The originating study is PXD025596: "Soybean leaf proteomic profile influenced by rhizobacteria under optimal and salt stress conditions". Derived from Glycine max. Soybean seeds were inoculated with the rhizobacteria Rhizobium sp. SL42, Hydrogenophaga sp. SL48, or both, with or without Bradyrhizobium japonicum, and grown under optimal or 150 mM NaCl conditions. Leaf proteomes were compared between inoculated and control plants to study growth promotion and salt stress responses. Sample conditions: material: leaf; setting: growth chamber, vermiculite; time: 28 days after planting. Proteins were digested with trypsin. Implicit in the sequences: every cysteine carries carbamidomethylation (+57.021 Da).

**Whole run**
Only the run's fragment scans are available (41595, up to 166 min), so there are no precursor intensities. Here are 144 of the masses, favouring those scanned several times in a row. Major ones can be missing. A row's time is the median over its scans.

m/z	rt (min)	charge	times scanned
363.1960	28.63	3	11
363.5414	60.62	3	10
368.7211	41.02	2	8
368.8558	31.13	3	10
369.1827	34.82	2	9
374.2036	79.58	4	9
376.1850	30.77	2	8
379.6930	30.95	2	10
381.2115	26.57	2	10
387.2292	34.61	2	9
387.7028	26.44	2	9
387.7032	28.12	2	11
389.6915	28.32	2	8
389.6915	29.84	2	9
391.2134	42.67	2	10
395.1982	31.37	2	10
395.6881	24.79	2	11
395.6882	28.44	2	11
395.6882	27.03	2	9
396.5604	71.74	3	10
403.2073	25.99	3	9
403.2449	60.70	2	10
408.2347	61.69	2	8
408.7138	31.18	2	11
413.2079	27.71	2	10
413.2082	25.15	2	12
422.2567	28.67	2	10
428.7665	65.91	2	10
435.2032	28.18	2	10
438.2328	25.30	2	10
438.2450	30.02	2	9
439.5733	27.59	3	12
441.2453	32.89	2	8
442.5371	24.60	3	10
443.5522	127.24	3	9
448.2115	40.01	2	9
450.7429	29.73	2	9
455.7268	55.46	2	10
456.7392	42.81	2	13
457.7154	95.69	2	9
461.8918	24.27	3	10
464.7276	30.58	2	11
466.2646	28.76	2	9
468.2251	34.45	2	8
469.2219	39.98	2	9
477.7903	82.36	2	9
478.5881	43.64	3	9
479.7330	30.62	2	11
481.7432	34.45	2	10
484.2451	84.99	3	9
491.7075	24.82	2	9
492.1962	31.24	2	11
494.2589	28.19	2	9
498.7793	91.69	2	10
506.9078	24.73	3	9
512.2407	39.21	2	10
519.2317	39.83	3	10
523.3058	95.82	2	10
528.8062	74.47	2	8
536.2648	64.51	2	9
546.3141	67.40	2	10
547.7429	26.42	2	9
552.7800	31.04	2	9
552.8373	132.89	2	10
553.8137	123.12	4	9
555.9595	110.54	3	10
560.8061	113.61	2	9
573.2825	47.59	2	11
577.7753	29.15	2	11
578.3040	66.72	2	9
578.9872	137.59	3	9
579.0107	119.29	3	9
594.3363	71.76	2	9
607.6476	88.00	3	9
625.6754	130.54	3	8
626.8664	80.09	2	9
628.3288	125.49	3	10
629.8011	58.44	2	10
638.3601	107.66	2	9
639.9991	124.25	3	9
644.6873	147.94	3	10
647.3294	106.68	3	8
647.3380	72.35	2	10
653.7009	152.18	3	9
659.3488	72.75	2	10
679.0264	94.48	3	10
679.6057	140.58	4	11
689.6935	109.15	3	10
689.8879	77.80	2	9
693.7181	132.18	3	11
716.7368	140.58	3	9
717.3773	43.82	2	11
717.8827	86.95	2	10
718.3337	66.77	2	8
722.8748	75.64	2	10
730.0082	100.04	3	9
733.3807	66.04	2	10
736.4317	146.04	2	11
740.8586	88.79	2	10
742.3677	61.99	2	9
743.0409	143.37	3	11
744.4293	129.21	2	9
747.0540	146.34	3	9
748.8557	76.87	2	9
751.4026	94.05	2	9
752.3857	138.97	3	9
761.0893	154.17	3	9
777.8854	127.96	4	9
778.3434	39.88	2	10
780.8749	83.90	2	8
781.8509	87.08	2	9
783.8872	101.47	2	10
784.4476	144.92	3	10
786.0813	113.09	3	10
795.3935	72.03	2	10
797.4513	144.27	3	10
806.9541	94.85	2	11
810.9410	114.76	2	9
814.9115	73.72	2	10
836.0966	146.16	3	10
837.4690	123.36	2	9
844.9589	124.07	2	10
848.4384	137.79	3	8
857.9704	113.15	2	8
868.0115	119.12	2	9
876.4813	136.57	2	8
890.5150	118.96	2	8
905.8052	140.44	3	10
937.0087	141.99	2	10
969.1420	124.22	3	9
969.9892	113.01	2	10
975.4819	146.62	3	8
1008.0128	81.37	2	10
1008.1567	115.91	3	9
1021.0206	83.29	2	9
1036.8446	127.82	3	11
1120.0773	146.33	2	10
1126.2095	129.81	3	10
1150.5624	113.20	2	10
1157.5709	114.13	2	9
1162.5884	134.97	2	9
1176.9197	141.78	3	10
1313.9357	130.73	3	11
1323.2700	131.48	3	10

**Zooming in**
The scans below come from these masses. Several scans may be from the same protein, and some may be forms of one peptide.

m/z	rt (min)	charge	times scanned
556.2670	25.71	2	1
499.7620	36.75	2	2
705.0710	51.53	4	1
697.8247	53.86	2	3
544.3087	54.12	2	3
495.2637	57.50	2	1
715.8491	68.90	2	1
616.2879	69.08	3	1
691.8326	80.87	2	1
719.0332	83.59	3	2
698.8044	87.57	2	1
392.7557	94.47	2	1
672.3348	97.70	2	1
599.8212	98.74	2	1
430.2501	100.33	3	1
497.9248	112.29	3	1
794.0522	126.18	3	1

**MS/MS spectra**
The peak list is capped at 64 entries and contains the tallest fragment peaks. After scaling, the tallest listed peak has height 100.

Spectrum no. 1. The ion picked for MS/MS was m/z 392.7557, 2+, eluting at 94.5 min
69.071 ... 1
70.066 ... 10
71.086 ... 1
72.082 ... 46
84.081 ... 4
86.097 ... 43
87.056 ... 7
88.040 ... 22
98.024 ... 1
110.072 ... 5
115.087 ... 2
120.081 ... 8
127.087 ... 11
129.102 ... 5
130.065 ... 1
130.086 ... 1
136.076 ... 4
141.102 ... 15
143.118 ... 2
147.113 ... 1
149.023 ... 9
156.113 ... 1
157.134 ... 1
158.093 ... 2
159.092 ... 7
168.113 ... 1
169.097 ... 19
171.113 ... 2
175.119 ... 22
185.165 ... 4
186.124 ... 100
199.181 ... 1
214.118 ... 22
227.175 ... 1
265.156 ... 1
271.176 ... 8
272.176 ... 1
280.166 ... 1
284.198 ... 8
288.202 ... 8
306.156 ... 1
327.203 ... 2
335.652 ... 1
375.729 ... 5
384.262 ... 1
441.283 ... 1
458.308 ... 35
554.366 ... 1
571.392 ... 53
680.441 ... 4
Rank 1: NVLGLLR (0.85)
Fragment ions:
69.071 ... 1 unknown
70.066 ... 10 unknown
71.086 ... 1 unknown
72.082 ... 46 immonium V
84.081 ... 4 unknown
86.097 ... 43 immonium L/I
87.056 ... 7 a1
88.040 ... 22 unknown
98.024 ... 1 unknown
110.072 ... 5 unknown
115.087 ... 2 unknown
120.081 ... 8 unknown
127.087 ... 11 unknown
129.102 ... 5 unknown
130.065 ... 1 unknown
130.086 ... 1 unknown
136.076 ... 4 unknown
141.102 ... 15 unknown
143.118 ... 2 int(LG-CO)
147.113 ... 1 unknown
149.023 ... 9 unknown
156.113 ... 1 unknown
157.134 ... 1 unknown
158.093 ... 2 y1-NH3
159.092 ... 7 unknown
168.113 ... 1 unknown
169.097 ... 19 unknown
171.113 ... 2 int(LG)
175.119 ... 22 y1
185.165 ... 4 unknown
186.124 ... 100 a2
199.181 ... 1 int(LL-CO)
214.118 ... 22 b2
227.175 ... 1 int(LL)
265.156 ... 1 unknown
271.176 ... 8 y2-NH3
272.176 ... 1 unknown
280.166 ... 1 unknown
284.198 ... 8 int(LGL)
288.202 ... 8 y2
306.156 ... 1 unknown
327.203 ... 2 b3
335.652 ... 1 unknown
375.729 ... 5 unknown
384.262 ... 1 y3-NH3
441.283 ... 1 y4-NH3
458.308 ... 35 y4
554.366 ... 1 y5-NH3
571.392 ... 53 y5
680.441 ... 4 unknown

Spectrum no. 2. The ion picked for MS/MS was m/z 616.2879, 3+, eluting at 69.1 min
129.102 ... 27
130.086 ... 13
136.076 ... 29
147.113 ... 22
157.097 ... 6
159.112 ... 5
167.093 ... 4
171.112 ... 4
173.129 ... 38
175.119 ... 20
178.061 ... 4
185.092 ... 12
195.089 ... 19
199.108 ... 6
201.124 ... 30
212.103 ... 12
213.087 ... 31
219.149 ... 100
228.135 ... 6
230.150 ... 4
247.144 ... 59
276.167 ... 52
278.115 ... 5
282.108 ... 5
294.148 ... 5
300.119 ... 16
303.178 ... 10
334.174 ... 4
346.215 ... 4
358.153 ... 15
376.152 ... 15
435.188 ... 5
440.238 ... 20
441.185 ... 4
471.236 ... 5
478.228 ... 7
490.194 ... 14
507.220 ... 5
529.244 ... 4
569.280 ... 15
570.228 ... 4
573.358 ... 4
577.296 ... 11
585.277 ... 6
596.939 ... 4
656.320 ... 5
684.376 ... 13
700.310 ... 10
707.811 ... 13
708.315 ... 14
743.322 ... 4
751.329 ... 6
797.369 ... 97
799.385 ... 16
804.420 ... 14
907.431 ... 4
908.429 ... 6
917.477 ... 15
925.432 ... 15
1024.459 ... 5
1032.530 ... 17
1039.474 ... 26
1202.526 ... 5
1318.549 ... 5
Rank 1: VFVSPDYNQPMEHQR (0.99)
Fragment ions:
129.102 ... 27 unknown
130.086 ... 13 unknown
136.076 ... 29 immonium Y
147.113 ... 22 unknown
157.097 ... 6 int(SP-CO)
159.112 ... 5 unknown
167.093 ... 4 unknown
171.112 ... 4 unknown
173.129 ... 38 unknown
175.119 ... 20 y1
178.061 ... 4 unknown
185.092 ... 12 int(SP)
195.089 ... 19 unknown
199.108 ... 6 unknown
201.124 ... 30 unknown
212.103 ... 12 unknown
213.087 ... 31 int(PD)
219.149 ... 100 a2
228.135 ... 6 unknown
230.150 ... 4 unknown
247.144 ... 59 b2
276.167 ... 52 unknown
278.115 ... 5 int(YN)
282.108 ... 5 int(SPD-H2O)
294.148 ... 5 unknown
300.119 ... 16 int(SPD)
303.178 ... 10 y2
334.174 ... 4 int(FVS)
346.215 ... 4 b3
358.153 ... 15 unknown
376.152 ... 15 int(PDY)
435.188 ... 5 unknown
440.238 ... 20 y3
441.185 ... 4 unknown
471.236 ... 5 unknown
478.228 ... 7 unknown
490.194 ... 14 int(PDYN)
507.220 ... 5 unknown
529.244 ... 4 unknown
569.280 ... 15 y4
570.228 ... 4 unknown
573.358 ... 4 unknown
577.296 ... 11 unknown
585.277 ... 6 unknown
596.939 ... 4 unknown
656.320 ... 5 unknown
684.376 ... 13 unknown
700.310 ... 10 unknown
707.811 ... 13 y11(2+)
708.315 ... 14 y11(2+) iso1
743.322 ... 4 unknown
751.329 ... 6 y12(2+)
797.369 ... 97 y6
799.385 ... 16 unknown
804.420 ... 14 unknown
907.431 ... 4 unknown
908.429 ... 6 unknown
917.477 ... 15 unknown
925.432 ... 15 y7
1024.459 ... 5 unknown
1032.530 ... 17 unknown
1039.474 ... 26 y8
1202.526 ... 5 y9
1318.549 ... 5 unknown

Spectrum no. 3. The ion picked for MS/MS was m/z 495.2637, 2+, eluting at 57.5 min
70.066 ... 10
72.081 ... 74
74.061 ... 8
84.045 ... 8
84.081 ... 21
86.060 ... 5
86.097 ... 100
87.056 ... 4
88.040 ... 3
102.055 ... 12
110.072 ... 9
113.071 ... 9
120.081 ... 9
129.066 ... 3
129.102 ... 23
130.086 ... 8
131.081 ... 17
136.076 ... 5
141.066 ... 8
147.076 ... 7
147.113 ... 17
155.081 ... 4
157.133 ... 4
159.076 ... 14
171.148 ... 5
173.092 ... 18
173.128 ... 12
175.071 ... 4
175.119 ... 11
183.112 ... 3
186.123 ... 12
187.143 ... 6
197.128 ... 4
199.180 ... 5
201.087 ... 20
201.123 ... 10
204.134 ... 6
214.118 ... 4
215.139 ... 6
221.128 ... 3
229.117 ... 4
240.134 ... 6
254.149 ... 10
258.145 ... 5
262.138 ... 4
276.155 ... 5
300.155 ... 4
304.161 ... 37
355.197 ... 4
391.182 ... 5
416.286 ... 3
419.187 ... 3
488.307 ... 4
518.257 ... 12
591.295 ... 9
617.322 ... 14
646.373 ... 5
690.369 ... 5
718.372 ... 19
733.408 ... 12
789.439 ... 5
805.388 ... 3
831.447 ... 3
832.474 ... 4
Rank 1: GTLTVVDER (0.90)
Fragment ions:
70.066 ... 10 unknown
72.081 ... 74 immonium V
74.061 ... 8 immonium T
84.045 ... 8 immonium E-H2O
84.081 ... 21 unknown
86.060 ... 5 unknown
86.097 ... 100 immonium L/I
87.056 ... 4 unknown
88.040 ... 3 immonium D
102.055 ... 12 immonium E
110.072 ... 9 unknown
113.071 ... 9 unknown
120.081 ... 9 unknown
129.066 ... 3 unknown
129.102 ... 23 unknown
130.086 ... 8 unknown
131.081 ... 17 a2
136.076 ... 5 unknown
141.066 ... 8 b2-H2O
147.076 ... 7 unknown
147.113 ... 17 unknown
155.081 ... 4 unknown
157.133 ... 4 unknown
159.076 ... 14 b2
171.148 ... 5 unknown
173.092 ... 18 unknown
173.128 ... 12 int(TV-CO)
175.071 ... 4 unknown
175.119 ... 11 y1
183.112 ... 3 int(TV-H2O)
186.123 ... 12 unknown
187.143 ... 6 int(TL-CO)
197.128 ... 4 int(TL-H2O)
199.180 ... 5 unknown
201.087 ... 20 unknown
201.123 ... 10 int(TV)
204.134 ... 6 unknown
214.118 ... 4 unknown
215.139 ... 6 int(TL)
221.128 ... 3 unknown
229.117 ... 4 unknown
240.134 ... 6 unknown
254.149 ... 10 b3-H2O
258.145 ... 5 unknown
262.138 ... 4 unknown
276.155 ... 5 unknown
300.155 ... 4 unknown
304.161 ... 37 y2
355.197 ... 4 b4-H2O
391.182 ... 5 unknown
416.286 ... 3 unknown
419.187 ... 3 y3
488.307 ... 4 unknown
518.257 ... 12 y4
591.295 ... 9 unknown
617.322 ... 14 y5
646.373 ... 5 unknown
690.369 ... 5 unknown
718.372 ... 19 y6
733.408 ... 12 unknown
789.439 ... 5 unknown
805.388 ... 3 unknown
831.447 ... 3 unknown
832.474 ... 4 unknown

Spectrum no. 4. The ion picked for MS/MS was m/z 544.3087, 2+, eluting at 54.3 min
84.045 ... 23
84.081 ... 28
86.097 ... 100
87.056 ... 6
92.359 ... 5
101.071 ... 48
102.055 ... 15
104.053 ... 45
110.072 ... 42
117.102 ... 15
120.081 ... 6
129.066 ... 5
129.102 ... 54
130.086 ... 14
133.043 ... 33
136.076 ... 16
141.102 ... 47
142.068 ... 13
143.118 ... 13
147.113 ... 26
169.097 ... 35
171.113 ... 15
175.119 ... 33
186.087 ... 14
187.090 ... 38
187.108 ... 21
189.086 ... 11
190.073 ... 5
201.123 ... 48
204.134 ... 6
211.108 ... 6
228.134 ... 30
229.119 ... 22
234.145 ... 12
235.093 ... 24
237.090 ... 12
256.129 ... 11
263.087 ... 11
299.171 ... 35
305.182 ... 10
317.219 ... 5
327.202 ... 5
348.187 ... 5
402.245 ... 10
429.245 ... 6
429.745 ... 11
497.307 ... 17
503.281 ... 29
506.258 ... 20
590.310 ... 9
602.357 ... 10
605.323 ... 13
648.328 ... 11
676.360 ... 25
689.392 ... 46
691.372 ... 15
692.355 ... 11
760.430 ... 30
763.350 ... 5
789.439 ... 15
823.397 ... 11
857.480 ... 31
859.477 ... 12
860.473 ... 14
Rank 1: LGQLAVSNASK (0.99)
Fragment ions:
84.045 ... 23 immonium Q-NH3
84.081 ... 28 immonium K-NH3
86.097 ... 100 immonium L/I
87.056 ... 6 immonium N
92.359 ... 5 unknown
101.071 ... 48 immonium Q
102.055 ... 15 unknown
104.053 ... 45 unknown
110.072 ... 42 unknown
117.102 ... 15 unknown
120.081 ... 6 unknown
129.066 ... 5 unknown
129.102 ... 54 y1-H2O
130.086 ... 14 y1-NH3
133.043 ... 33 unknown
136.076 ... 16 unknown
141.102 ... 47 unknown
142.068 ... 13 unknown
143.118 ... 13 a2
147.113 ... 26 y1
169.097 ... 35 unknown
171.113 ... 15 b2
175.119 ... 33 unknown
186.087 ... 14 unknown
187.090 ... 38 unknown
187.108 ... 21 unknown
189.086 ... 11 unknown
190.073 ... 5 unknown
201.123 ... 48 unknown
204.134 ... 6 unknown
211.108 ... 6 unknown
228.134 ... 30 unknown
229.119 ... 22 unknown
234.145 ... 12 y2
235.093 ... 24 unknown
237.090 ... 12 unknown
256.129 ... 11 unknown
263.087 ... 11 unknown
299.171 ... 35 b3
305.182 ... 10 y3
317.219 ... 5 unknown
327.202 ... 5 unknown
348.187 ... 5 unknown
402.245 ... 10 unknown
429.245 ... 6 unknown
429.745 ... 11 unknown
497.307 ... 17 unknown
503.281 ... 29 unknown
506.258 ... 20 y5
590.310 ... 9 unknown
602.357 ... 10 unknown
605.323 ... 13 y6
648.328 ... 11 unknown
676.360 ... 25 y7
689.392 ... 46 unknown
691.372 ... 15 unknown
692.355 ... 11 unknown
760.430 ... 30 unknown
763.350 ... 5 unknown
789.439 ... 15 y8
823.397 ... 11 unknown
857.480 ... 31 unknown
859.477 ... 12 unknown
860.473 ... 14 unknown
Looks chimeric with: VEPASSIVQR (2+), giving y1 175.12, b2 229.12, y3 402.25, y6 689.39, y7 760.43, y8 857.48

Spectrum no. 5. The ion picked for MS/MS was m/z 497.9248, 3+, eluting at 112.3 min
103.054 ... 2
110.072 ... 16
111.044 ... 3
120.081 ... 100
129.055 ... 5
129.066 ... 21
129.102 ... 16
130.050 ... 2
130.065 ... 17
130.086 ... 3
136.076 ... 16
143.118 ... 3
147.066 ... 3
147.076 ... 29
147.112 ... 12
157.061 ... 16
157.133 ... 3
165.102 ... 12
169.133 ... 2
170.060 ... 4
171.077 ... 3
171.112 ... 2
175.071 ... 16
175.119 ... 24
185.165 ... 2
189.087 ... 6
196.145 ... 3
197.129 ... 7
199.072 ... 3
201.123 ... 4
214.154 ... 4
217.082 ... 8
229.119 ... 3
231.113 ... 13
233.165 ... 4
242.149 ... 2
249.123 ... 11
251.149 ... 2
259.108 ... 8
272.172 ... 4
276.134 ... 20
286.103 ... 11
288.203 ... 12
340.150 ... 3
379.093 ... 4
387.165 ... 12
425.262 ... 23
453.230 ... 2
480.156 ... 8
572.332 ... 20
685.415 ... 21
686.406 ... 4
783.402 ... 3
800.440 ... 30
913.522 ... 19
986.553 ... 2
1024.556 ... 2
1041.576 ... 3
Rank 1: SSEFQIDLFHLR (0.99)
Fragment ions:
103.054 ... 2 unknown
110.072 ... 16 immonium H
111.044 ... 3 unknown
120.081 ... 100 immonium F
129.055 ... 5 unknown
129.066 ... 21 unknown
129.102 ... 16 unknown
130.050 ... 2 unknown
130.065 ... 17 unknown
130.086 ... 3 unknown
136.076 ... 16 unknown
143.118 ... 3 unknown
147.066 ... 3 unknown
147.076 ... 29 a2
147.112 ... 12 unknown
157.061 ... 16 b2-H2O
157.133 ... 3 unknown
165.102 ... 12 unknown
169.133 ... 2 unknown
170.060 ... 4 unknown
171.077 ... 3 unknown
171.112 ... 2 unknown
175.071 ... 16 b2
175.119 ... 24 y1
185.165 ... 2 unknown
189.087 ... 6 int(SE-CO)
196.145 ... 3 unknown
197.129 ... 7 unknown
199.072 ... 3 int(SE-H2O)
201.123 ... 4 int(ID-CO)
214.154 ... 4 int(QI-CO)
217.082 ... 8 int(SE)
229.119 ... 3 int(ID)
231.113 ... 13 unknown
233.165 ... 4 unknown
242.149 ... 2 int(QI)
249.123 ... 11 unknown
251.149 ... 2 int(HL)
259.108 ... 8 unknown
272.172 ... 4 unknown
276.134 ... 20 int(FQ)
286.103 ... 11 b3-H2O
288.203 ... 12 y2
340.150 ... 3 unknown
379.093 ... 4 unknown
387.165 ... 12 unknown
425.262 ... 23 y3
453.230 ... 2 unknown
480.156 ... 8 unknown
572.332 ... 20 y4
685.415 ... 21 y5
686.406 ... 4 unknown
783.402 ... 3 unknown
800.440 ... 30 y6
913.522 ... 19 y7
986.553 ... 2 unknown
1024.556 ... 2 y8-NH3
1041.576 ... 3 y8

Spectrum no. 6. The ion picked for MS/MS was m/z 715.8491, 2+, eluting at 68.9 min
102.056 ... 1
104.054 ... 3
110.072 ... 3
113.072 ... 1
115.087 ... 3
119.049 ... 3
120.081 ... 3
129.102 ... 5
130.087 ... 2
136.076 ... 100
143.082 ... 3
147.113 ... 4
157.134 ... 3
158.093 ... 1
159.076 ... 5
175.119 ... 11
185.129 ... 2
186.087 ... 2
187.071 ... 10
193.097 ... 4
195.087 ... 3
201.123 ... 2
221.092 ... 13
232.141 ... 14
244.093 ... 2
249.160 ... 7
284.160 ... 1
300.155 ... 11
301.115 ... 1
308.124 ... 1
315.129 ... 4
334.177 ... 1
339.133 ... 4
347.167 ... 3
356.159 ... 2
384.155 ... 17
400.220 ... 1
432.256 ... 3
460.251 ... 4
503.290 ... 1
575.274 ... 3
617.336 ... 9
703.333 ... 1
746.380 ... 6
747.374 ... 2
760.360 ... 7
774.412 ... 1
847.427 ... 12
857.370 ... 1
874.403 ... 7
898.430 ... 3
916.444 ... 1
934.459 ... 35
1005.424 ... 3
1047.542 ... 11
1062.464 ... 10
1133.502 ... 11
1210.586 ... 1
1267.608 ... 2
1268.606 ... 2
Rank 1: YGYLSTENASAVR (0.99)
Fragment ions:
102.056 ... 1 immonium E
104.054 ... 3 unknown
110.072 ... 3 unknown
113.072 ... 1 unknown
115.087 ... 3 unknown
119.049 ... 3 unknown
120.081 ... 3 unknown
129.102 ... 5 unknown
130.087 ... 2 unknown
136.076 ... 100 immonium Y
143.082 ... 3 unknown
147.113 ... 4 unknown
157.134 ... 3 unknown
158.093 ... 1 y1-NH3
159.076 ... 5 int(AS)
175.119 ... 11 y1
185.129 ... 2 unknown
186.087 ... 2 int(NA)
187.071 ... 10 unknown
193.097 ... 4 a2
195.087 ... 3 unknown
201.123 ... 2 int(LS)
221.092 ... 13 b2
232.141 ... 14 unknown
244.093 ... 2 int(EN)
249.160 ... 7 unknown
284.160 ... 1 unknown
300.155 ... 11 unknown
301.115 ... 1 unknown
308.124 ... 1 unknown
315.129 ... 4 int(ENA)
334.177 ... 1 int(GYL)
339.133 ... 4 unknown
347.167 ... 3 unknown
356.159 ... 2 a3
384.155 ... 17 b3
400.220 ... 1 unknown
432.256 ... 3 y4
460.251 ... 4 unknown
503.290 ... 1 y5
575.274 ... 3 unknown
617.336 ... 9 y6
703.333 ... 1 unknown
746.380 ... 6 y7
747.374 ... 2 unknown
760.360 ... 7 unknown
774.412 ... 1 unknown
847.427 ... 12 y8
857.370 ... 1 unknown
874.403 ... 7 unknown
898.430 ... 3 unknown
916.444 ... 1 y9-H2O
934.459 ... 35 y9
1005.424 ... 3 unknown
1047.542 ... 11 y10
1062.464 ... 10 unknown
1133.502 ... 11 unknown
1210.586 ... 1 unknown
1267.608 ... 2 unknown
1268.606 ... 2 unknown

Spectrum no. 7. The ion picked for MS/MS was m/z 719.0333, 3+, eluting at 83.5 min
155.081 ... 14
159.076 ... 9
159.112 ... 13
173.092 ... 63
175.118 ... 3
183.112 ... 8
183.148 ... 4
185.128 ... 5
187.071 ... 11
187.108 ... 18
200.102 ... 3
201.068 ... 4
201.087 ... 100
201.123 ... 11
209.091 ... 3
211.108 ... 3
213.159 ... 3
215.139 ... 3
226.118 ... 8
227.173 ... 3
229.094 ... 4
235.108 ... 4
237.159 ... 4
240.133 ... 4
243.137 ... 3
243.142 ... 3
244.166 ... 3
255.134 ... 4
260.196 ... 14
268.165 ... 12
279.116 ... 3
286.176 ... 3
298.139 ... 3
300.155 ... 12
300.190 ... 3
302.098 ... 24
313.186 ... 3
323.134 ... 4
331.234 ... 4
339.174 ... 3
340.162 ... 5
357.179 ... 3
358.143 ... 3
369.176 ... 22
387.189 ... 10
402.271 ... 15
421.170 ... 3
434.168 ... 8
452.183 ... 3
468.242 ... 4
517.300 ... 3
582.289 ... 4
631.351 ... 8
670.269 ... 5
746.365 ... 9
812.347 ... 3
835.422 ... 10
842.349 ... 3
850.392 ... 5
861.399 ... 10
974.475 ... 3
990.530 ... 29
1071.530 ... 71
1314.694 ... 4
Rank 1: AEVSVLENNKPLDDNDAALK (0.99)
Fragment ions:
155.081 ... 14 unknown
159.076 ... 9 int(DA-CO)
159.112 ... 13 int(VS-CO)
173.092 ... 63 a2
175.118 ... 3 unknown
183.112 ... 8 unknown
183.148 ... 4 unknown
185.128 ... 5 int(AL)
187.071 ... 11 int(DA)
187.108 ... 18 int(VS)
200.102 ... 3 unknown
201.068 ... 4 unknown
201.087 ... 100 b2
201.123 ... 11 unknown
209.091 ... 3 unknown
211.108 ... 3 unknown
213.159 ... 3 int(VL)
215.139 ... 3 unknown
226.118 ... 8 unknown
227.173 ... 3 unknown
229.094 ... 4 int(NN)
235.108 ... 4 unknown
237.159 ... 4 unknown
240.133 ... 4 unknown
243.137 ... 3 unknown
243.142 ... 3 unknown
244.166 ... 3 unknown
255.134 ... 4 unknown
260.196 ... 14 y2
268.165 ... 12 int(VSV-H2O)
279.116 ... 3 unknown
286.176 ... 3 int(VSV)
298.139 ... 3 unknown
300.155 ... 12 b3
300.190 ... 3 int(SVL)
302.098 ... 24 unknown
313.186 ... 3 unknown
323.134 ... 4 unknown
331.234 ... 4 y3
339.174 ... 3 unknown
340.162 ... 5 unknown
357.179 ... 3 int(LEN)
358.143 ... 3 unknown
369.176 ... 22 b4-H2O
387.189 ... 10 b4
402.271 ... 15 y4
421.170 ... 3 unknown
434.168 ... 8 unknown
452.183 ... 3 unknown
468.242 ... 4 b5-H2O
517.300 ... 3 y5
582.289 ... 4 unknown
631.351 ... 8 unknown
670.269 ... 5 int(PLDDND)
746.365 ... 9 y7
812.347 ... 3 unknown
835.422 ... 10 y15(2+)
842.349 ... 3 unknown
850.392 ... 5 unknown
861.399 ... 10 y8
974.475 ... 3 y9
990.530 ... 29 unknown
1071.530 ... 71 y10
1314.694 ... 4 unknown

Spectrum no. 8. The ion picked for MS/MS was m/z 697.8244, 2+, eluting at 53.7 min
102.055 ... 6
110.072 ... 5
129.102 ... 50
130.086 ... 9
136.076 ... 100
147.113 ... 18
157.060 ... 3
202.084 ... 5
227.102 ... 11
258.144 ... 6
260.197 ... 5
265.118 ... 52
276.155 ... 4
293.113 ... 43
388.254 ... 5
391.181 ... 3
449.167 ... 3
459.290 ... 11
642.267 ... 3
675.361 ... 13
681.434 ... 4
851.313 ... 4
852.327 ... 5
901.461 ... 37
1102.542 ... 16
Rank 1: YESNPESEAQLK (0.99)
Fragment ions:
102.055 ... 6 immonium E
110.072 ... 5 unknown
129.102 ... 50 y1-H2O
130.086 ... 9 y1-NH3
136.076 ... 100 immonium Y
147.113 ... 18 y1
157.060 ... 3 unknown
202.084 ... 5 unknown
227.102 ... 11 int(PE)
258.144 ... 6 unknown
260.197 ... 5 y2
265.118 ... 52 a2
276.155 ... 4 unknown
293.113 ... 43 b2
388.254 ... 5 y3
391.181 ... 3 unknown
449.167 ... 3 unknown
459.290 ... 11 y4
642.267 ... 3 int(PESEAQ)
675.361 ... 13 y6
681.434 ... 4 unknown
851.313 ... 4 unknown
852.327 ... 5 unknown
901.461 ... 37 y8
1102.542 ... 16 y10

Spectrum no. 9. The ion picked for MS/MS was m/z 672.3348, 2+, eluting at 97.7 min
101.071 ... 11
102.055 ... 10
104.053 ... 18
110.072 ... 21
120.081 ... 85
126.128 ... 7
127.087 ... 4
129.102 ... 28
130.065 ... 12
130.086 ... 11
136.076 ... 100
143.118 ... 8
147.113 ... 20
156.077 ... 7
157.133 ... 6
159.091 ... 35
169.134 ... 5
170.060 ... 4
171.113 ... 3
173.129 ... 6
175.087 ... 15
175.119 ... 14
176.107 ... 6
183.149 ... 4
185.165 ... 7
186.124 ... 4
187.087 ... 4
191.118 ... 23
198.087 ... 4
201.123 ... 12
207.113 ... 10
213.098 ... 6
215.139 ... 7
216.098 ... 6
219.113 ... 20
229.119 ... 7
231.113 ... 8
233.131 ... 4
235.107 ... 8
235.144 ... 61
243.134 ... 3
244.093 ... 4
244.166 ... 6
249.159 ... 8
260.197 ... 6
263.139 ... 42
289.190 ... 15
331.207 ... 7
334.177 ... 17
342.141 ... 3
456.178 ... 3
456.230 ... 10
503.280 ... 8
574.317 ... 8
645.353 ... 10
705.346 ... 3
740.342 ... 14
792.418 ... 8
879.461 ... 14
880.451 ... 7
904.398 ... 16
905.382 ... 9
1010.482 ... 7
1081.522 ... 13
Rank 1: VYAMSFAANELK (0.99)
Fragment ions:
101.071 ... 11 unknown
102.055 ... 10 immonium E
104.053 ... 18 immonium M
110.072 ... 21 unknown
120.081 ... 85 immonium F
126.128 ... 7 unknown
127.087 ... 4 unknown
129.102 ... 28 y1-H2O
130.065 ... 12 unknown
130.086 ... 11 y1-NH3
136.076 ... 100 immonium Y
143.118 ... 8 unknown
147.113 ... 20 y1
156.077 ... 7 unknown
157.133 ... 6 unknown
159.091 ... 35 unknown
169.134 ... 5 unknown
170.060 ... 4 unknown
171.113 ... 3 unknown
173.129 ... 6 unknown
175.087 ... 15 unknown
175.119 ... 14 unknown
176.107 ... 6 unknown
183.149 ... 4 unknown
185.165 ... 7 unknown
186.124 ... 4 unknown
187.087 ... 4 unknown
191.118 ... 23 int(FA-CO)
198.087 ... 4 unknown
201.123 ... 12 unknown
207.113 ... 10 int(YA-CO)
213.098 ... 6 unknown
215.139 ... 7 int(EL-CO)
216.098 ... 6 int(NE-CO)
219.113 ... 20 int(FA)
229.119 ... 7 unknown
231.113 ... 8 unknown
233.131 ... 4 unknown
235.107 ... 8 int(YA)
235.144 ... 61 a2
243.134 ... 3 int(EL)
244.093 ... 4 int(NE)
244.166 ... 6 unknown
249.159 ... 8 unknown
260.197 ... 6 y2
263.139 ... 42 b2
289.190 ... 15 unknown
331.207 ... 7 unknown
334.177 ... 17 b3
342.141 ... 3 unknown
456.178 ... 3 unknown
456.230 ... 10 unknown
503.280 ... 8 y4
574.317 ... 8 y5
645.353 ... 10 y6
705.346 ... 3 unknown
740.342 ... 14 unknown
792.418 ... 8 y7
879.461 ... 14 y8
880.451 ... 7 unknown
904.398 ... 16 unknown
905.382 ... 9 unknown
1010.482 ... 7 y9
1081.522 ... 13 y10

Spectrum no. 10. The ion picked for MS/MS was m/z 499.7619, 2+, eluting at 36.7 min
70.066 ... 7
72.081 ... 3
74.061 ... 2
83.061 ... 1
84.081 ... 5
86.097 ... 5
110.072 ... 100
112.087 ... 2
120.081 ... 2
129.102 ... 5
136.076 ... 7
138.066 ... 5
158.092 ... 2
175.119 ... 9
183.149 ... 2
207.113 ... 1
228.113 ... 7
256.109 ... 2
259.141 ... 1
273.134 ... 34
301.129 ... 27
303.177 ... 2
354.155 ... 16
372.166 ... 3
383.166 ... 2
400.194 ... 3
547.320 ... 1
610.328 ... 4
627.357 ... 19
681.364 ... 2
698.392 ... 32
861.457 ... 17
Rank 1: HYAPINQR (0.99)
Fragment ions:
70.066 ... 7 immonium P
72.081 ... 3 unknown
74.061 ... 2 unknown
83.061 ... 1 unknown
84.081 ... 5 unknown
86.097 ... 5 immonium L/I
110.072 ... 100 immonium H
112.087 ... 2 immonium R-NH3
120.081 ... 2 unknown
129.102 ... 5 unknown
136.076 ... 7 immonium Y
138.066 ... 5 unknown
158.092 ... 2 y1-NH3
175.119 ... 9 y1
183.149 ... 2 unknown
207.113 ... 1 unknown
228.113 ... 7 unknown
256.109 ... 2 unknown
259.141 ... 1 unknown
273.134 ... 34 a2
301.129 ... 27 b2
303.177 ... 2 y2
354.155 ... 16 b3-H2O
372.166 ... 3 b3
383.166 ... 2 unknown
400.194 ... 3 y3-NH3
547.320 ... 1 unknown
610.328 ... 4 y5-NH3
627.357 ... 19 y5
681.364 ... 2 y6-NH3
698.392 ... 32 y6
861.457 ... 17 y7

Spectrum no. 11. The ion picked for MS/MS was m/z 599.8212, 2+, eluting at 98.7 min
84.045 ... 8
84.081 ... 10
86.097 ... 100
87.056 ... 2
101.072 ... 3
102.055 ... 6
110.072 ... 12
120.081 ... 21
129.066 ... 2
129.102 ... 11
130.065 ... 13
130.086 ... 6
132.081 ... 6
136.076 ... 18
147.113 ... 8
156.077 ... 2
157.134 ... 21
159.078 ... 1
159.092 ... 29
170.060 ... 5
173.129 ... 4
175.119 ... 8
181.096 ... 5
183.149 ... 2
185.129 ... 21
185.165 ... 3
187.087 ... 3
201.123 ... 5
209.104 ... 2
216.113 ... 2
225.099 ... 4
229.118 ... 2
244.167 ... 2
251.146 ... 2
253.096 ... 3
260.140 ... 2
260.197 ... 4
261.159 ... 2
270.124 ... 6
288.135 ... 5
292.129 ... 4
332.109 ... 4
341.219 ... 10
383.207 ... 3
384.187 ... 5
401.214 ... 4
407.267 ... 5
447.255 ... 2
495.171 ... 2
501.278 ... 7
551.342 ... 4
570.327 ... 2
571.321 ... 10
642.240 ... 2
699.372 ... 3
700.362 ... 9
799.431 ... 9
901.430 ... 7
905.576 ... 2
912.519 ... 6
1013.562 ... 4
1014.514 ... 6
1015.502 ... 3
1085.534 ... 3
Rank 1: IALSDEYFIK (0.99)
Fragment ions:
84.045 ... 8 immonium E-H2O
84.081 ... 10 immonium K-NH3
86.097 ... 100 immonium L/I
87.056 ... 2 unknown
101.072 ... 3 unknown
102.055 ... 6 immonium E
110.072 ... 12 unknown
120.081 ... 21 immonium F
129.066 ... 2 unknown
129.102 ... 11 y1-H2O
130.065 ... 13 unknown
130.086 ... 6 y1-NH3
132.081 ... 6 unknown
136.076 ... 18 immonium Y
147.113 ... 8 y1
156.077 ... 2 unknown
157.134 ... 21 a2
159.078 ... 1 unknown
159.092 ... 29 unknown
170.060 ... 5 unknown
173.129 ... 4 int(LS-CO)
175.119 ... 8 unknown
181.096 ... 5 unknown
183.149 ... 2 unknown
185.129 ... 21 b2
185.165 ... 3 unknown
187.087 ... 3 unknown
201.123 ... 5 int(LS)
209.104 ... 2 unknown
216.113 ... 2 unknown
225.099 ... 4 unknown
229.118 ... 2 unknown
244.167 ... 2 unknown
251.146 ... 2 unknown
253.096 ... 3 unknown
260.140 ... 2 unknown
260.197 ... 4 y2
261.159 ... 2 int(FI)
270.124 ... 6 unknown
288.135 ... 5 unknown
292.129 ... 4 unknown
332.109 ... 4 int(SDE)
341.219 ... 10 unknown
383.207 ... 3 unknown
384.187 ... 5 unknown
401.214 ... 4 unknown
407.267 ... 5 y3
447.255 ... 2 unknown
495.171 ... 2 int(SDEY)
501.278 ... 7 unknown
551.342 ... 4 unknown
570.327 ... 2 y4
571.321 ... 10 unknown
642.240 ... 2 unknown
699.372 ... 3 y5
700.362 ... 9 unknown
799.431 ... 9 unknown
901.430 ... 7 y7
905.576 ... 2 unknown
912.519 ... 6 unknown
1013.562 ... 4 unknown
1014.514 ... 6 y8
1015.502 ... 3 unknown
1085.534 ... 3 unknown

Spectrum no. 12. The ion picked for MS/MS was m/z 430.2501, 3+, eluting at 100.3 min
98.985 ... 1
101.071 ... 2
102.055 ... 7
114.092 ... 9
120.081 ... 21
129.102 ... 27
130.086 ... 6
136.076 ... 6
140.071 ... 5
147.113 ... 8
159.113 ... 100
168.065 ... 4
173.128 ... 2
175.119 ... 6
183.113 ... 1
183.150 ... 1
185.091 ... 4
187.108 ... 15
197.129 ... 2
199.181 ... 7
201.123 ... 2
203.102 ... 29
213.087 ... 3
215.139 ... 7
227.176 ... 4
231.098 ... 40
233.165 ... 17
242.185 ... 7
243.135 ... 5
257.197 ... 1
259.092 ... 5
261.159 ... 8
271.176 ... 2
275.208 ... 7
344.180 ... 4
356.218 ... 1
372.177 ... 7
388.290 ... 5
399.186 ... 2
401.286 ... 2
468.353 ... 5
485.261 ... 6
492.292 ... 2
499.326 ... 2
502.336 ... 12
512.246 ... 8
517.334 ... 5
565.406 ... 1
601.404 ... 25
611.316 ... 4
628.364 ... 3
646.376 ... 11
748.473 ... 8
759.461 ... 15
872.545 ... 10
Rank 1: SVTEIIEELKK (0.99)
Fragment ions:
98.985 ... 1 unknown
101.071 ... 2 unknown
102.055 ... 7 immonium E
114.092 ... 9 unknown
120.081 ... 21 unknown
129.102 ... 27 y1-H2O
130.086 ... 6 y1-NH3
136.076 ... 6 unknown
140.071 ... 5 unknown
147.113 ... 8 y1
159.113 ... 100 a2
168.065 ... 4 unknown
173.128 ... 2 unknown
175.119 ... 6 unknown
183.113 ... 1 unknown
183.150 ... 1 unknown
185.091 ... 4 unknown
187.108 ... 15 b2
197.129 ... 2 unknown
199.181 ... 7 unknown
201.123 ... 2 unknown
203.102 ... 29 unknown
213.087 ... 3 unknown
215.139 ... 7 unknown
227.176 ... 4 unknown
231.098 ... 40 unknown
233.165 ... 17 unknown
242.185 ... 7 unknown
243.135 ... 5 unknown
257.197 ... 1 y2-H2O
259.092 ... 5 unknown
261.159 ... 8 unknown
271.176 ... 2 unknown
275.208 ... 7 y2
344.180 ... 4 int(TEI)
356.218 ... 1 int(EII)
372.177 ... 7 int(IEE)
388.290 ... 5 y3
399.186 ... 2 b4-H2O
401.286 ... 2 unknown
468.353 ... 5 unknown
485.261 ... 6 int(EIIE)
492.292 ... 2 y8-H2O(2+)
499.326 ... 2 y4-H2O
502.336 ... 12 unknown
512.246 ... 8 unknown
517.334 ... 5 y4
565.406 ... 1 unknown
601.404 ... 25 unknown
611.316 ... 4 unknown
628.364 ... 3 y5-H2O
646.376 ... 11 y5
748.473 ... 8 unknown
759.461 ... 15 y6
872.545 ... 10 y7

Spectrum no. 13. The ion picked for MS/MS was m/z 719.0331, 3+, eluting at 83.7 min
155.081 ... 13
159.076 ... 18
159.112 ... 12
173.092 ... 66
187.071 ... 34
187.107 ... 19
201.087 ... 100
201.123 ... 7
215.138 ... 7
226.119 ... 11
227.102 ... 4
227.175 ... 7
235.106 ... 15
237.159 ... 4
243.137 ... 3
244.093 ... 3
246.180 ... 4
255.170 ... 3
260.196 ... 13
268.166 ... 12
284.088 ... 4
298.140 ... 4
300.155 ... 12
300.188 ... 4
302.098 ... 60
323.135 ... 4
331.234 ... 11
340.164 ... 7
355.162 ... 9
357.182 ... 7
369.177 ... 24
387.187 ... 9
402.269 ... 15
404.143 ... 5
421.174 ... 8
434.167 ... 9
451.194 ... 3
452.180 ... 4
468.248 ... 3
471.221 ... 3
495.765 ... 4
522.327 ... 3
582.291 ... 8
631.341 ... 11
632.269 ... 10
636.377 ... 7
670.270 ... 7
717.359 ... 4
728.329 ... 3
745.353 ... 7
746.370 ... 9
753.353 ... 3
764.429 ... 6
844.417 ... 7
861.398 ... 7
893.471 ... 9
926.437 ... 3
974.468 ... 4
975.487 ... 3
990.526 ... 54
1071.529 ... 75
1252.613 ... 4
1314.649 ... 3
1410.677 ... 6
Same precursor as scan 7 and at about the same time. Shared peaks include that scan's b3, b4, y2, y3, y4, y7, y8 and y10.
Rank 1: AEVSVLENNKPLDDNDAALK (0.99)
Fragment ions:
155.081 ... 13 unknown
159.076 ... 18 unknown
159.112 ... 12 int(VS-CO)
173.092 ... 66 a2
187.071 ... 34 unknown
187.107 ... 19 int(VS)
201.087 ... 100 b2
201.123 ... 7 unknown
215.138 ... 7 unknown
226.119 ... 11 unknown
227.102 ... 4 unknown
227.175 ... 7 unknown
235.106 ... 15 unknown
237.159 ... 4 unknown
243.137 ... 3 unknown
244.093 ... 3 int(EN)
246.180 ... 4 unknown
255.170 ... 3 unknown
260.196 ... 13 y2
268.166 ... 12 unknown
284.088 ... 4 unknown
298.140 ... 4 unknown
300.155 ... 12 b3
300.188 ... 4 unknown
302.098 ... 60 unknown
323.135 ... 4 unknown
331.234 ... 11 y3
340.164 ... 7 unknown
355.162 ... 9 unknown
357.182 ... 7 unknown
369.177 ... 24 b4-H2O
387.187 ... 9 b4
402.269 ... 15 y4
404.143 ... 5 unknown
421.174 ... 8 unknown
434.167 ... 9 unknown
451.194 ... 3 unknown
452.180 ... 4 unknown
468.248 ... 3 b5-H2O
471.221 ... 3 int(LENN)
495.765 ... 4 unknown
522.327 ... 3 unknown
582.291 ... 8 unknown
631.341 ... 11 y6
632.269 ... 10 unknown
636.377 ... 7 unknown
670.270 ... 7 int(PLDDND)
717.359 ... 4 unknown
728.329 ... 3 unknown
745.353 ... 7 unknown
746.370 ... 9 y7
753.353 ... 3 unknown
764.429 ... 6 unknown
844.417 ... 7 unknown
861.398 ... 7 y8
893.471 ... 9 unknown
926.437 ... 3 unknown
974.468 ... 4 unknown
975.487 ... 3 unknown
990.526 ... 54 unknown
1071.529 ... 75 y10
1252.613 ... 4 unknown
1314.649 ... 3 unknown
1410.677 ... 6 y13-NH3
Looks chimeric with: GEDFPEQNYIVK (2+), giving b2 187.07, y2 246.18, b3 302.10, y4 522.33, y6 764.43, y7 893.47, y8 990.53, y10 1252.61

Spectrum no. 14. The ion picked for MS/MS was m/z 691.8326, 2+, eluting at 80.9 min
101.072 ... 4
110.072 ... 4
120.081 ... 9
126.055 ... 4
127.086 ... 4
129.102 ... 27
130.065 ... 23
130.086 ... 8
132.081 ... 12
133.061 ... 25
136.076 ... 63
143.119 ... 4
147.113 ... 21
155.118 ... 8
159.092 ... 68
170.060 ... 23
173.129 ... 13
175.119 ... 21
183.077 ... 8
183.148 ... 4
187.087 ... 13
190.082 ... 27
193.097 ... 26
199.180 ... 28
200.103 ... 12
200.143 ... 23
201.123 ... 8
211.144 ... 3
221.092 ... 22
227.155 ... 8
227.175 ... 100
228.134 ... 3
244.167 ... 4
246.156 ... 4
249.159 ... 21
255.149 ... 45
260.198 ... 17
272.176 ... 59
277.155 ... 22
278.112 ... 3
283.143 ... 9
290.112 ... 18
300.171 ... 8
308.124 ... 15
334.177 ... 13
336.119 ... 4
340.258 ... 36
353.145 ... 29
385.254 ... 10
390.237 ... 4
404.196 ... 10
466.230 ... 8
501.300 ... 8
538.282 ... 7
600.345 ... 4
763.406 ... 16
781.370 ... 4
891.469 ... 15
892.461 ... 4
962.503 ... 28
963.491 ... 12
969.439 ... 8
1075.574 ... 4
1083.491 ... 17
Rank 1: WLNSTENYDIK (0.99)
Fragment ions:
101.072 ... 4 unknown
110.072 ... 4 unknown
120.081 ... 9 unknown
126.055 ... 4 unknown
127.086 ... 4 unknown
129.102 ... 27 y1-H2O
130.065 ... 23 unknown
130.086 ... 8 y1-NH3
132.081 ... 12 unknown
133.061 ... 25 unknown
136.076 ... 63 immonium Y
143.119 ... 4 unknown
147.113 ... 21 y1
155.118 ... 8 unknown
159.092 ... 68 immonium W
170.060 ... 23 unknown
173.129 ... 13 unknown
175.119 ... 21 unknown
183.077 ... 8 unknown
183.148 ... 4 unknown
187.087 ... 13 unknown
190.082 ... 27 unknown
193.097 ... 26 unknown
199.180 ... 28 unknown
200.103 ... 12 unknown
200.143 ... 23 unknown
201.123 ... 8 unknown
211.144 ... 3 unknown
221.092 ... 22 unknown
227.155 ... 8 unknown
227.175 ... 100 unknown
228.134 ... 3 unknown
244.167 ... 4 unknown
246.156 ... 4 unknown
249.159 ... 21 unknown
255.149 ... 45 unknown
260.198 ... 17 y2
272.176 ... 59 a2
277.155 ... 22 unknown
278.112 ... 3 unknown
283.143 ... 9 unknown
290.112 ... 18 unknown
300.171 ... 8 b2
308.124 ... 15 unknown
334.177 ... 13 unknown
336.119 ... 4 unknown
340.258 ... 36 unknown
353.145 ... 29 unknown
385.254 ... 10 unknown
390.237 ... 4 unknown
404.196 ... 10 unknown
466.230 ... 8 unknown
501.300 ... 8 unknown
538.282 ... 7 y4
600.345 ... 4 unknown
763.406 ... 16 unknown
781.370 ... 4 y6
891.469 ... 15 unknown
892.461 ... 4 unknown
962.503 ... 28 unknown
963.491 ... 12 unknown
969.439 ... 8 y8
1075.574 ... 4 unknown
1083.491 ... 17 y9

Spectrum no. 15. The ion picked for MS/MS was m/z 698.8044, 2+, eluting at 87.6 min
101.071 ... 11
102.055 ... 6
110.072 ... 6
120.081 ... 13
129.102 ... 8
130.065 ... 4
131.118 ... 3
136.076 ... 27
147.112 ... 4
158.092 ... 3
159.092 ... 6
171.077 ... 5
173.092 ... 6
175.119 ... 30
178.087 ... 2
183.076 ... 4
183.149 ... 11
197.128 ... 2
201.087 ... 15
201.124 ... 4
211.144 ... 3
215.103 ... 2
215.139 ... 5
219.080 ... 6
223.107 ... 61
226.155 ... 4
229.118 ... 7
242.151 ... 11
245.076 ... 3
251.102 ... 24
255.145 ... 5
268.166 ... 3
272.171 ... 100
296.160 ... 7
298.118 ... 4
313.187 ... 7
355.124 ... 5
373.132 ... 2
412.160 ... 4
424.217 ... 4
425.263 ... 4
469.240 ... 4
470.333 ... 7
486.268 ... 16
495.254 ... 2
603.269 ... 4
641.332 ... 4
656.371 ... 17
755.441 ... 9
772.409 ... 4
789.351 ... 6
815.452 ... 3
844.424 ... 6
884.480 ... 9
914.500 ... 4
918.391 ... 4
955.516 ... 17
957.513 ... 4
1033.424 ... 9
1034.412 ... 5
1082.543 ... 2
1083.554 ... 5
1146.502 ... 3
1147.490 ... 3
Rank 1: SYLDEWESDPR (0.99)
Fragment ions:
101.071 ... 11 unknown
102.055 ... 6 immonium E
110.072 ... 6 unknown
120.081 ... 13 unknown
129.102 ... 8 unknown
130.065 ... 4 unknown
131.118 ... 3 unknown
136.076 ... 27 immonium Y
147.112 ... 4 unknown
158.092 ... 3 y1-NH3
159.092 ... 6 immonium W
171.077 ... 5 unknown
173.092 ... 6 unknown
175.119 ... 30 y1
178.087 ... 2 unknown
183.076 ... 4 unknown
183.149 ... 11 unknown
197.128 ... 2 unknown
201.087 ... 15 unknown
201.124 ... 4 int(LD-CO)
211.144 ... 3 unknown
215.103 ... 2 unknown
215.139 ... 5 unknown
219.080 ... 6 unknown
223.107 ... 61 a2
226.155 ... 4 unknown
229.118 ... 7 int(LD)
242.151 ... 11 unknown
245.076 ... 3 int(DE)
251.102 ... 24 b2
255.145 ... 5 y2-NH3
268.166 ... 3 unknown
272.171 ... 100 y2
296.160 ... 7 unknown
298.118 ... 4 unknown
313.187 ... 7 unknown
355.124 ... 5 unknown
373.132 ... 2 unknown
412.160 ... 4 unknown
424.217 ... 4 unknown
425.263 ... 4 unknown
469.240 ... 4 unknown
470.333 ... 7 unknown
486.268 ... 16 unknown
495.254 ... 2 unknown
603.269 ... 4 y5
641.332 ... 4 unknown
656.371 ... 17 unknown
755.441 ... 9 unknown
772.409 ... 4 unknown
789.351 ... 6 y6
815.452 ... 3 unknown
844.424 ... 6 unknown
884.480 ... 9 unknown
914.500 ... 4 unknown
918.391 ... 4 y7
955.516 ... 17 unknown
957.513 ... 4 unknown
1033.424 ... 9 y8
1034.412 ... 5 unknown
1082.543 ... 2 unknown
1083.554 ... 5 unknown
1146.502 ... 3 y9
1147.490 ... 3 unknown
Looks chimeric with: EALQAEVGLPVDR (2+), giving b2 201.09, y4 486.27, y6 656.37, y7 755.44, y8 884.48, y9 955.52

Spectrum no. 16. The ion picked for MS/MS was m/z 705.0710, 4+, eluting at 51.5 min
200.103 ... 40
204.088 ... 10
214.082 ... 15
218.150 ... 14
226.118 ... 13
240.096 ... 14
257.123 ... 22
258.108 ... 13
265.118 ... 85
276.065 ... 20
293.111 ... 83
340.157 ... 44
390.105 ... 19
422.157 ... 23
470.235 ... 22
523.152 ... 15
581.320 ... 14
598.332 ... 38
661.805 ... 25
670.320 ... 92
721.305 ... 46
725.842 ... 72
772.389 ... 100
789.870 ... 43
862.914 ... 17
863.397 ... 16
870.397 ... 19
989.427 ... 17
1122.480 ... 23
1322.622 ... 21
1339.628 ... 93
Rank 1: YEELDAAQSSGAQQPQNADTDKHDAK (0.90)
Fragment ions:
200.103 ... 40 int(AQ)
204.088 ... 10 unknown
214.082 ... 15 unknown
218.150 ... 14 y2
226.118 ... 13 int(QP)
240.096 ... 14 unknown
257.123 ... 22 int(QQ)
258.108 ... 13 int(DAA)
265.118 ... 85 a2
276.065 ... 20 unknown
293.111 ... 83 b2
340.157 ... 44 unknown
390.105 ... 19 unknown
422.157 ... 23 b3
470.235 ... 22 y4
523.152 ... 15 unknown
581.320 ... 14 unknown
598.332 ... 38 y5
661.805 ... 25 y12-NH3(2+)
670.320 ... 92 y12(2+)
721.305 ... 46 b6
725.842 ... 72 unknown
772.389 ... 100 unknown
789.870 ... 43 y14-NH3(2+)
862.914 ... 17 unknown
863.397 ... 16 unknown
870.397 ... 19 unknown
989.427 ... 17 b9-H2O
1122.480 ... 23 unknown
1322.622 ... 21 unknown
1339.628 ... 93 y12

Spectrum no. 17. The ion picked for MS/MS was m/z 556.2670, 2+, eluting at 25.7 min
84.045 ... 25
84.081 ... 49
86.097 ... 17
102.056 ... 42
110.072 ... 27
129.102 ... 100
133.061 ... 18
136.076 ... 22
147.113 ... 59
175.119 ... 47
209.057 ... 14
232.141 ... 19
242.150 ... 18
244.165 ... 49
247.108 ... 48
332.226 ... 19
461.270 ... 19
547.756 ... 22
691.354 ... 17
Rank 1: QYETEEGKK (0.90)
Fragment ions:
84.045 ... 25 immonium E-H2O
84.081 ... 49 immonium K-NH3
86.097 ... 17 unknown
102.056 ... 42 immonium E
110.072 ... 27 unknown
129.102 ... 100 y1-H2O
133.061 ... 18 unknown
136.076 ... 22 immonium Y
147.113 ... 59 y1
175.119 ... 47 unknown
209.057 ... 14 unknown
232.141 ... 19 unknown
242.150 ... 18 unknown
244.165 ... 49 unknown
247.108 ... 48 unknown
332.226 ... 19 y3
461.270 ... 19 y4
547.756 ... 22 precursor-NH3(2+)
691.354 ... 17 y6

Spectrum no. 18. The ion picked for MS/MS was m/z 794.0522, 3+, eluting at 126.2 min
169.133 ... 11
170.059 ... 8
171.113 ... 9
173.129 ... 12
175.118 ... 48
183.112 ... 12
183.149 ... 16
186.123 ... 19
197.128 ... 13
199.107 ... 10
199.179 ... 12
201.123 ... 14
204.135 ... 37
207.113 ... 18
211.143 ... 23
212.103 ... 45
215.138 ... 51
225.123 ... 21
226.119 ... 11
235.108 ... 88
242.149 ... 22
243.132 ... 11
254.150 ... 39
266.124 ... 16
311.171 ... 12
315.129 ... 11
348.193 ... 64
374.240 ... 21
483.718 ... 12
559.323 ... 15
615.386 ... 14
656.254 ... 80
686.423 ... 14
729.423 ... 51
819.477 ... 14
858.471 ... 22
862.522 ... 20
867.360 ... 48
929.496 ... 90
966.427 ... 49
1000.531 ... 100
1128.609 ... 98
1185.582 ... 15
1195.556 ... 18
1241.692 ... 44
Rank 1: HQSSTDPNVVEWANEALQGLGK (0.90)
Fragment ions:
169.133 ... 11 unknown
170.059 ... 8 unknown
171.113 ... 9 unknown
173.129 ... 12 unknown
175.118 ... 48 unknown
183.112 ... 12 unknown
183.149 ... 16 unknown
186.123 ... 19 y2-H2O
197.128 ... 13 unknown
199.107 ... 10 unknown
199.179 ... 12 unknown
201.123 ... 14 unknown
204.135 ... 37 y2
207.113 ... 18 unknown
211.143 ... 23 unknown
212.103 ... 45 unknown
215.138 ... 51 unknown
225.123 ... 21 unknown
226.119 ... 11 unknown
235.108 ... 88 unknown
242.149 ... 22 unknown
243.132 ... 11 unknown
254.150 ... 39 unknown
266.124 ... 16 b2
311.171 ... 12 int(PNV)
315.129 ... 11 int(ANE)
348.193 ... 64 unknown
374.240 ... 21 y4
483.718 ... 12 b9(2+)
559.323 ... 15 unknown
615.386 ... 14 y6
656.254 ... 80 b6
686.423 ... 14 y7
729.423 ... 51 unknown
819.477 ... 14 unknown
858.471 ... 22 unknown
862.522 ... 20 unknown
867.360 ... 48 b8
929.496 ... 90 y9
966.427 ... 49 b9
1000.531 ... 100 y10
1128.609 ... 98 unknown
1185.582 ... 15 unknown
1195.556 ... 18 unknown
1241.692 ... 44 unknown

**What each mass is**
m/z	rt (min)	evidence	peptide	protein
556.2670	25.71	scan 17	QYETEEGKK	-
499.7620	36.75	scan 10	HYAPINQR	Citrate synthase (I1KY39)
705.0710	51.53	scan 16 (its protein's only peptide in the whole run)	YEELDAAQSSGAQQPQNADTDKHDAK	VHS domain-containing protein (A0A0R0KRH5) (rests on one peptide)
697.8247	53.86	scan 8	YESNPESEAQLK	3-hydroxyisobutyryl-CoA hydrolase (I1K5T3)
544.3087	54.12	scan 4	LGQLAVSNASK	Citrate synthase (I1KY39)
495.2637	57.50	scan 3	GTLTVVDER	Citrate synthase (I1KY39)
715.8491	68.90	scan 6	YGYLSTENASAVR	Acyl-coenzyme A oxidase (I1KEV4)
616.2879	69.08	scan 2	VFVSPDYNQPMEHQR	Acyl-coenzyme A oxidase (I1KEV4)
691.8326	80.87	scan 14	WLNSTENYDIK	Acyl-coenzyme A oxidase (I1KEV4)
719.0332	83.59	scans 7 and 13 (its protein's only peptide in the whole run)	AEVSVLENNKPLDDNDAALK	Uncharacterized protein (A0A0R0IGA7) (rests on one peptide)
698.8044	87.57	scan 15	SYLDEWESDPR	3-hydroxyisobutyryl-CoA hydrolase (I1K5T3)
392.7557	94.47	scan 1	NVLGLLR	Acyl-coenzyme A oxidase (I1KEV4)
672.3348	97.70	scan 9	VYAMSFAANELK	Acyl-coenzyme A oxidase (I1KEV4)
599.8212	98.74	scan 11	IALSDEYFIK	Citrate synthase (I1KY39)
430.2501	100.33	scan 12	SVTEIIEELKK	3-hydroxyisobutyryl-CoA hydrolase (I1K5T3)
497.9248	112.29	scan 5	SSEFQIDLFHLR	Acyl-coenzyme A oxidase (I1KEV4)
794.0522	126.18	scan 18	HQSSTDPNVVEWANEALQGLGK	3-hydroxyisobutyryl-CoA hydrolase (I1K5T3)

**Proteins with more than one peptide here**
- Scans 1, 2, 5, 6, 9 and 14: 6 peptides of Acyl-coenzyme A oxidase (LOC100790627, I1KEV4). These scans cover residues 86-100, 172-182, 391-402, 521-532, 595-601 and 618-630 of its 675 residues.
- Scans 3, 4, 10 and 11: 4 peptides of Citrate synthase (LOC100775180, I1KY39). These scans cover residues 54-62, 404-413, 479-486 and 495-505 of its 513 residues.
- Scans 8, 12, 15 and 18: 4 peptides of 3-hydroxyisobutyryl-CoA hydrolase (LOC100815230, I1K5T3). These scans cover residues 70-80, 254-265 and 280-312 of its 408 residues.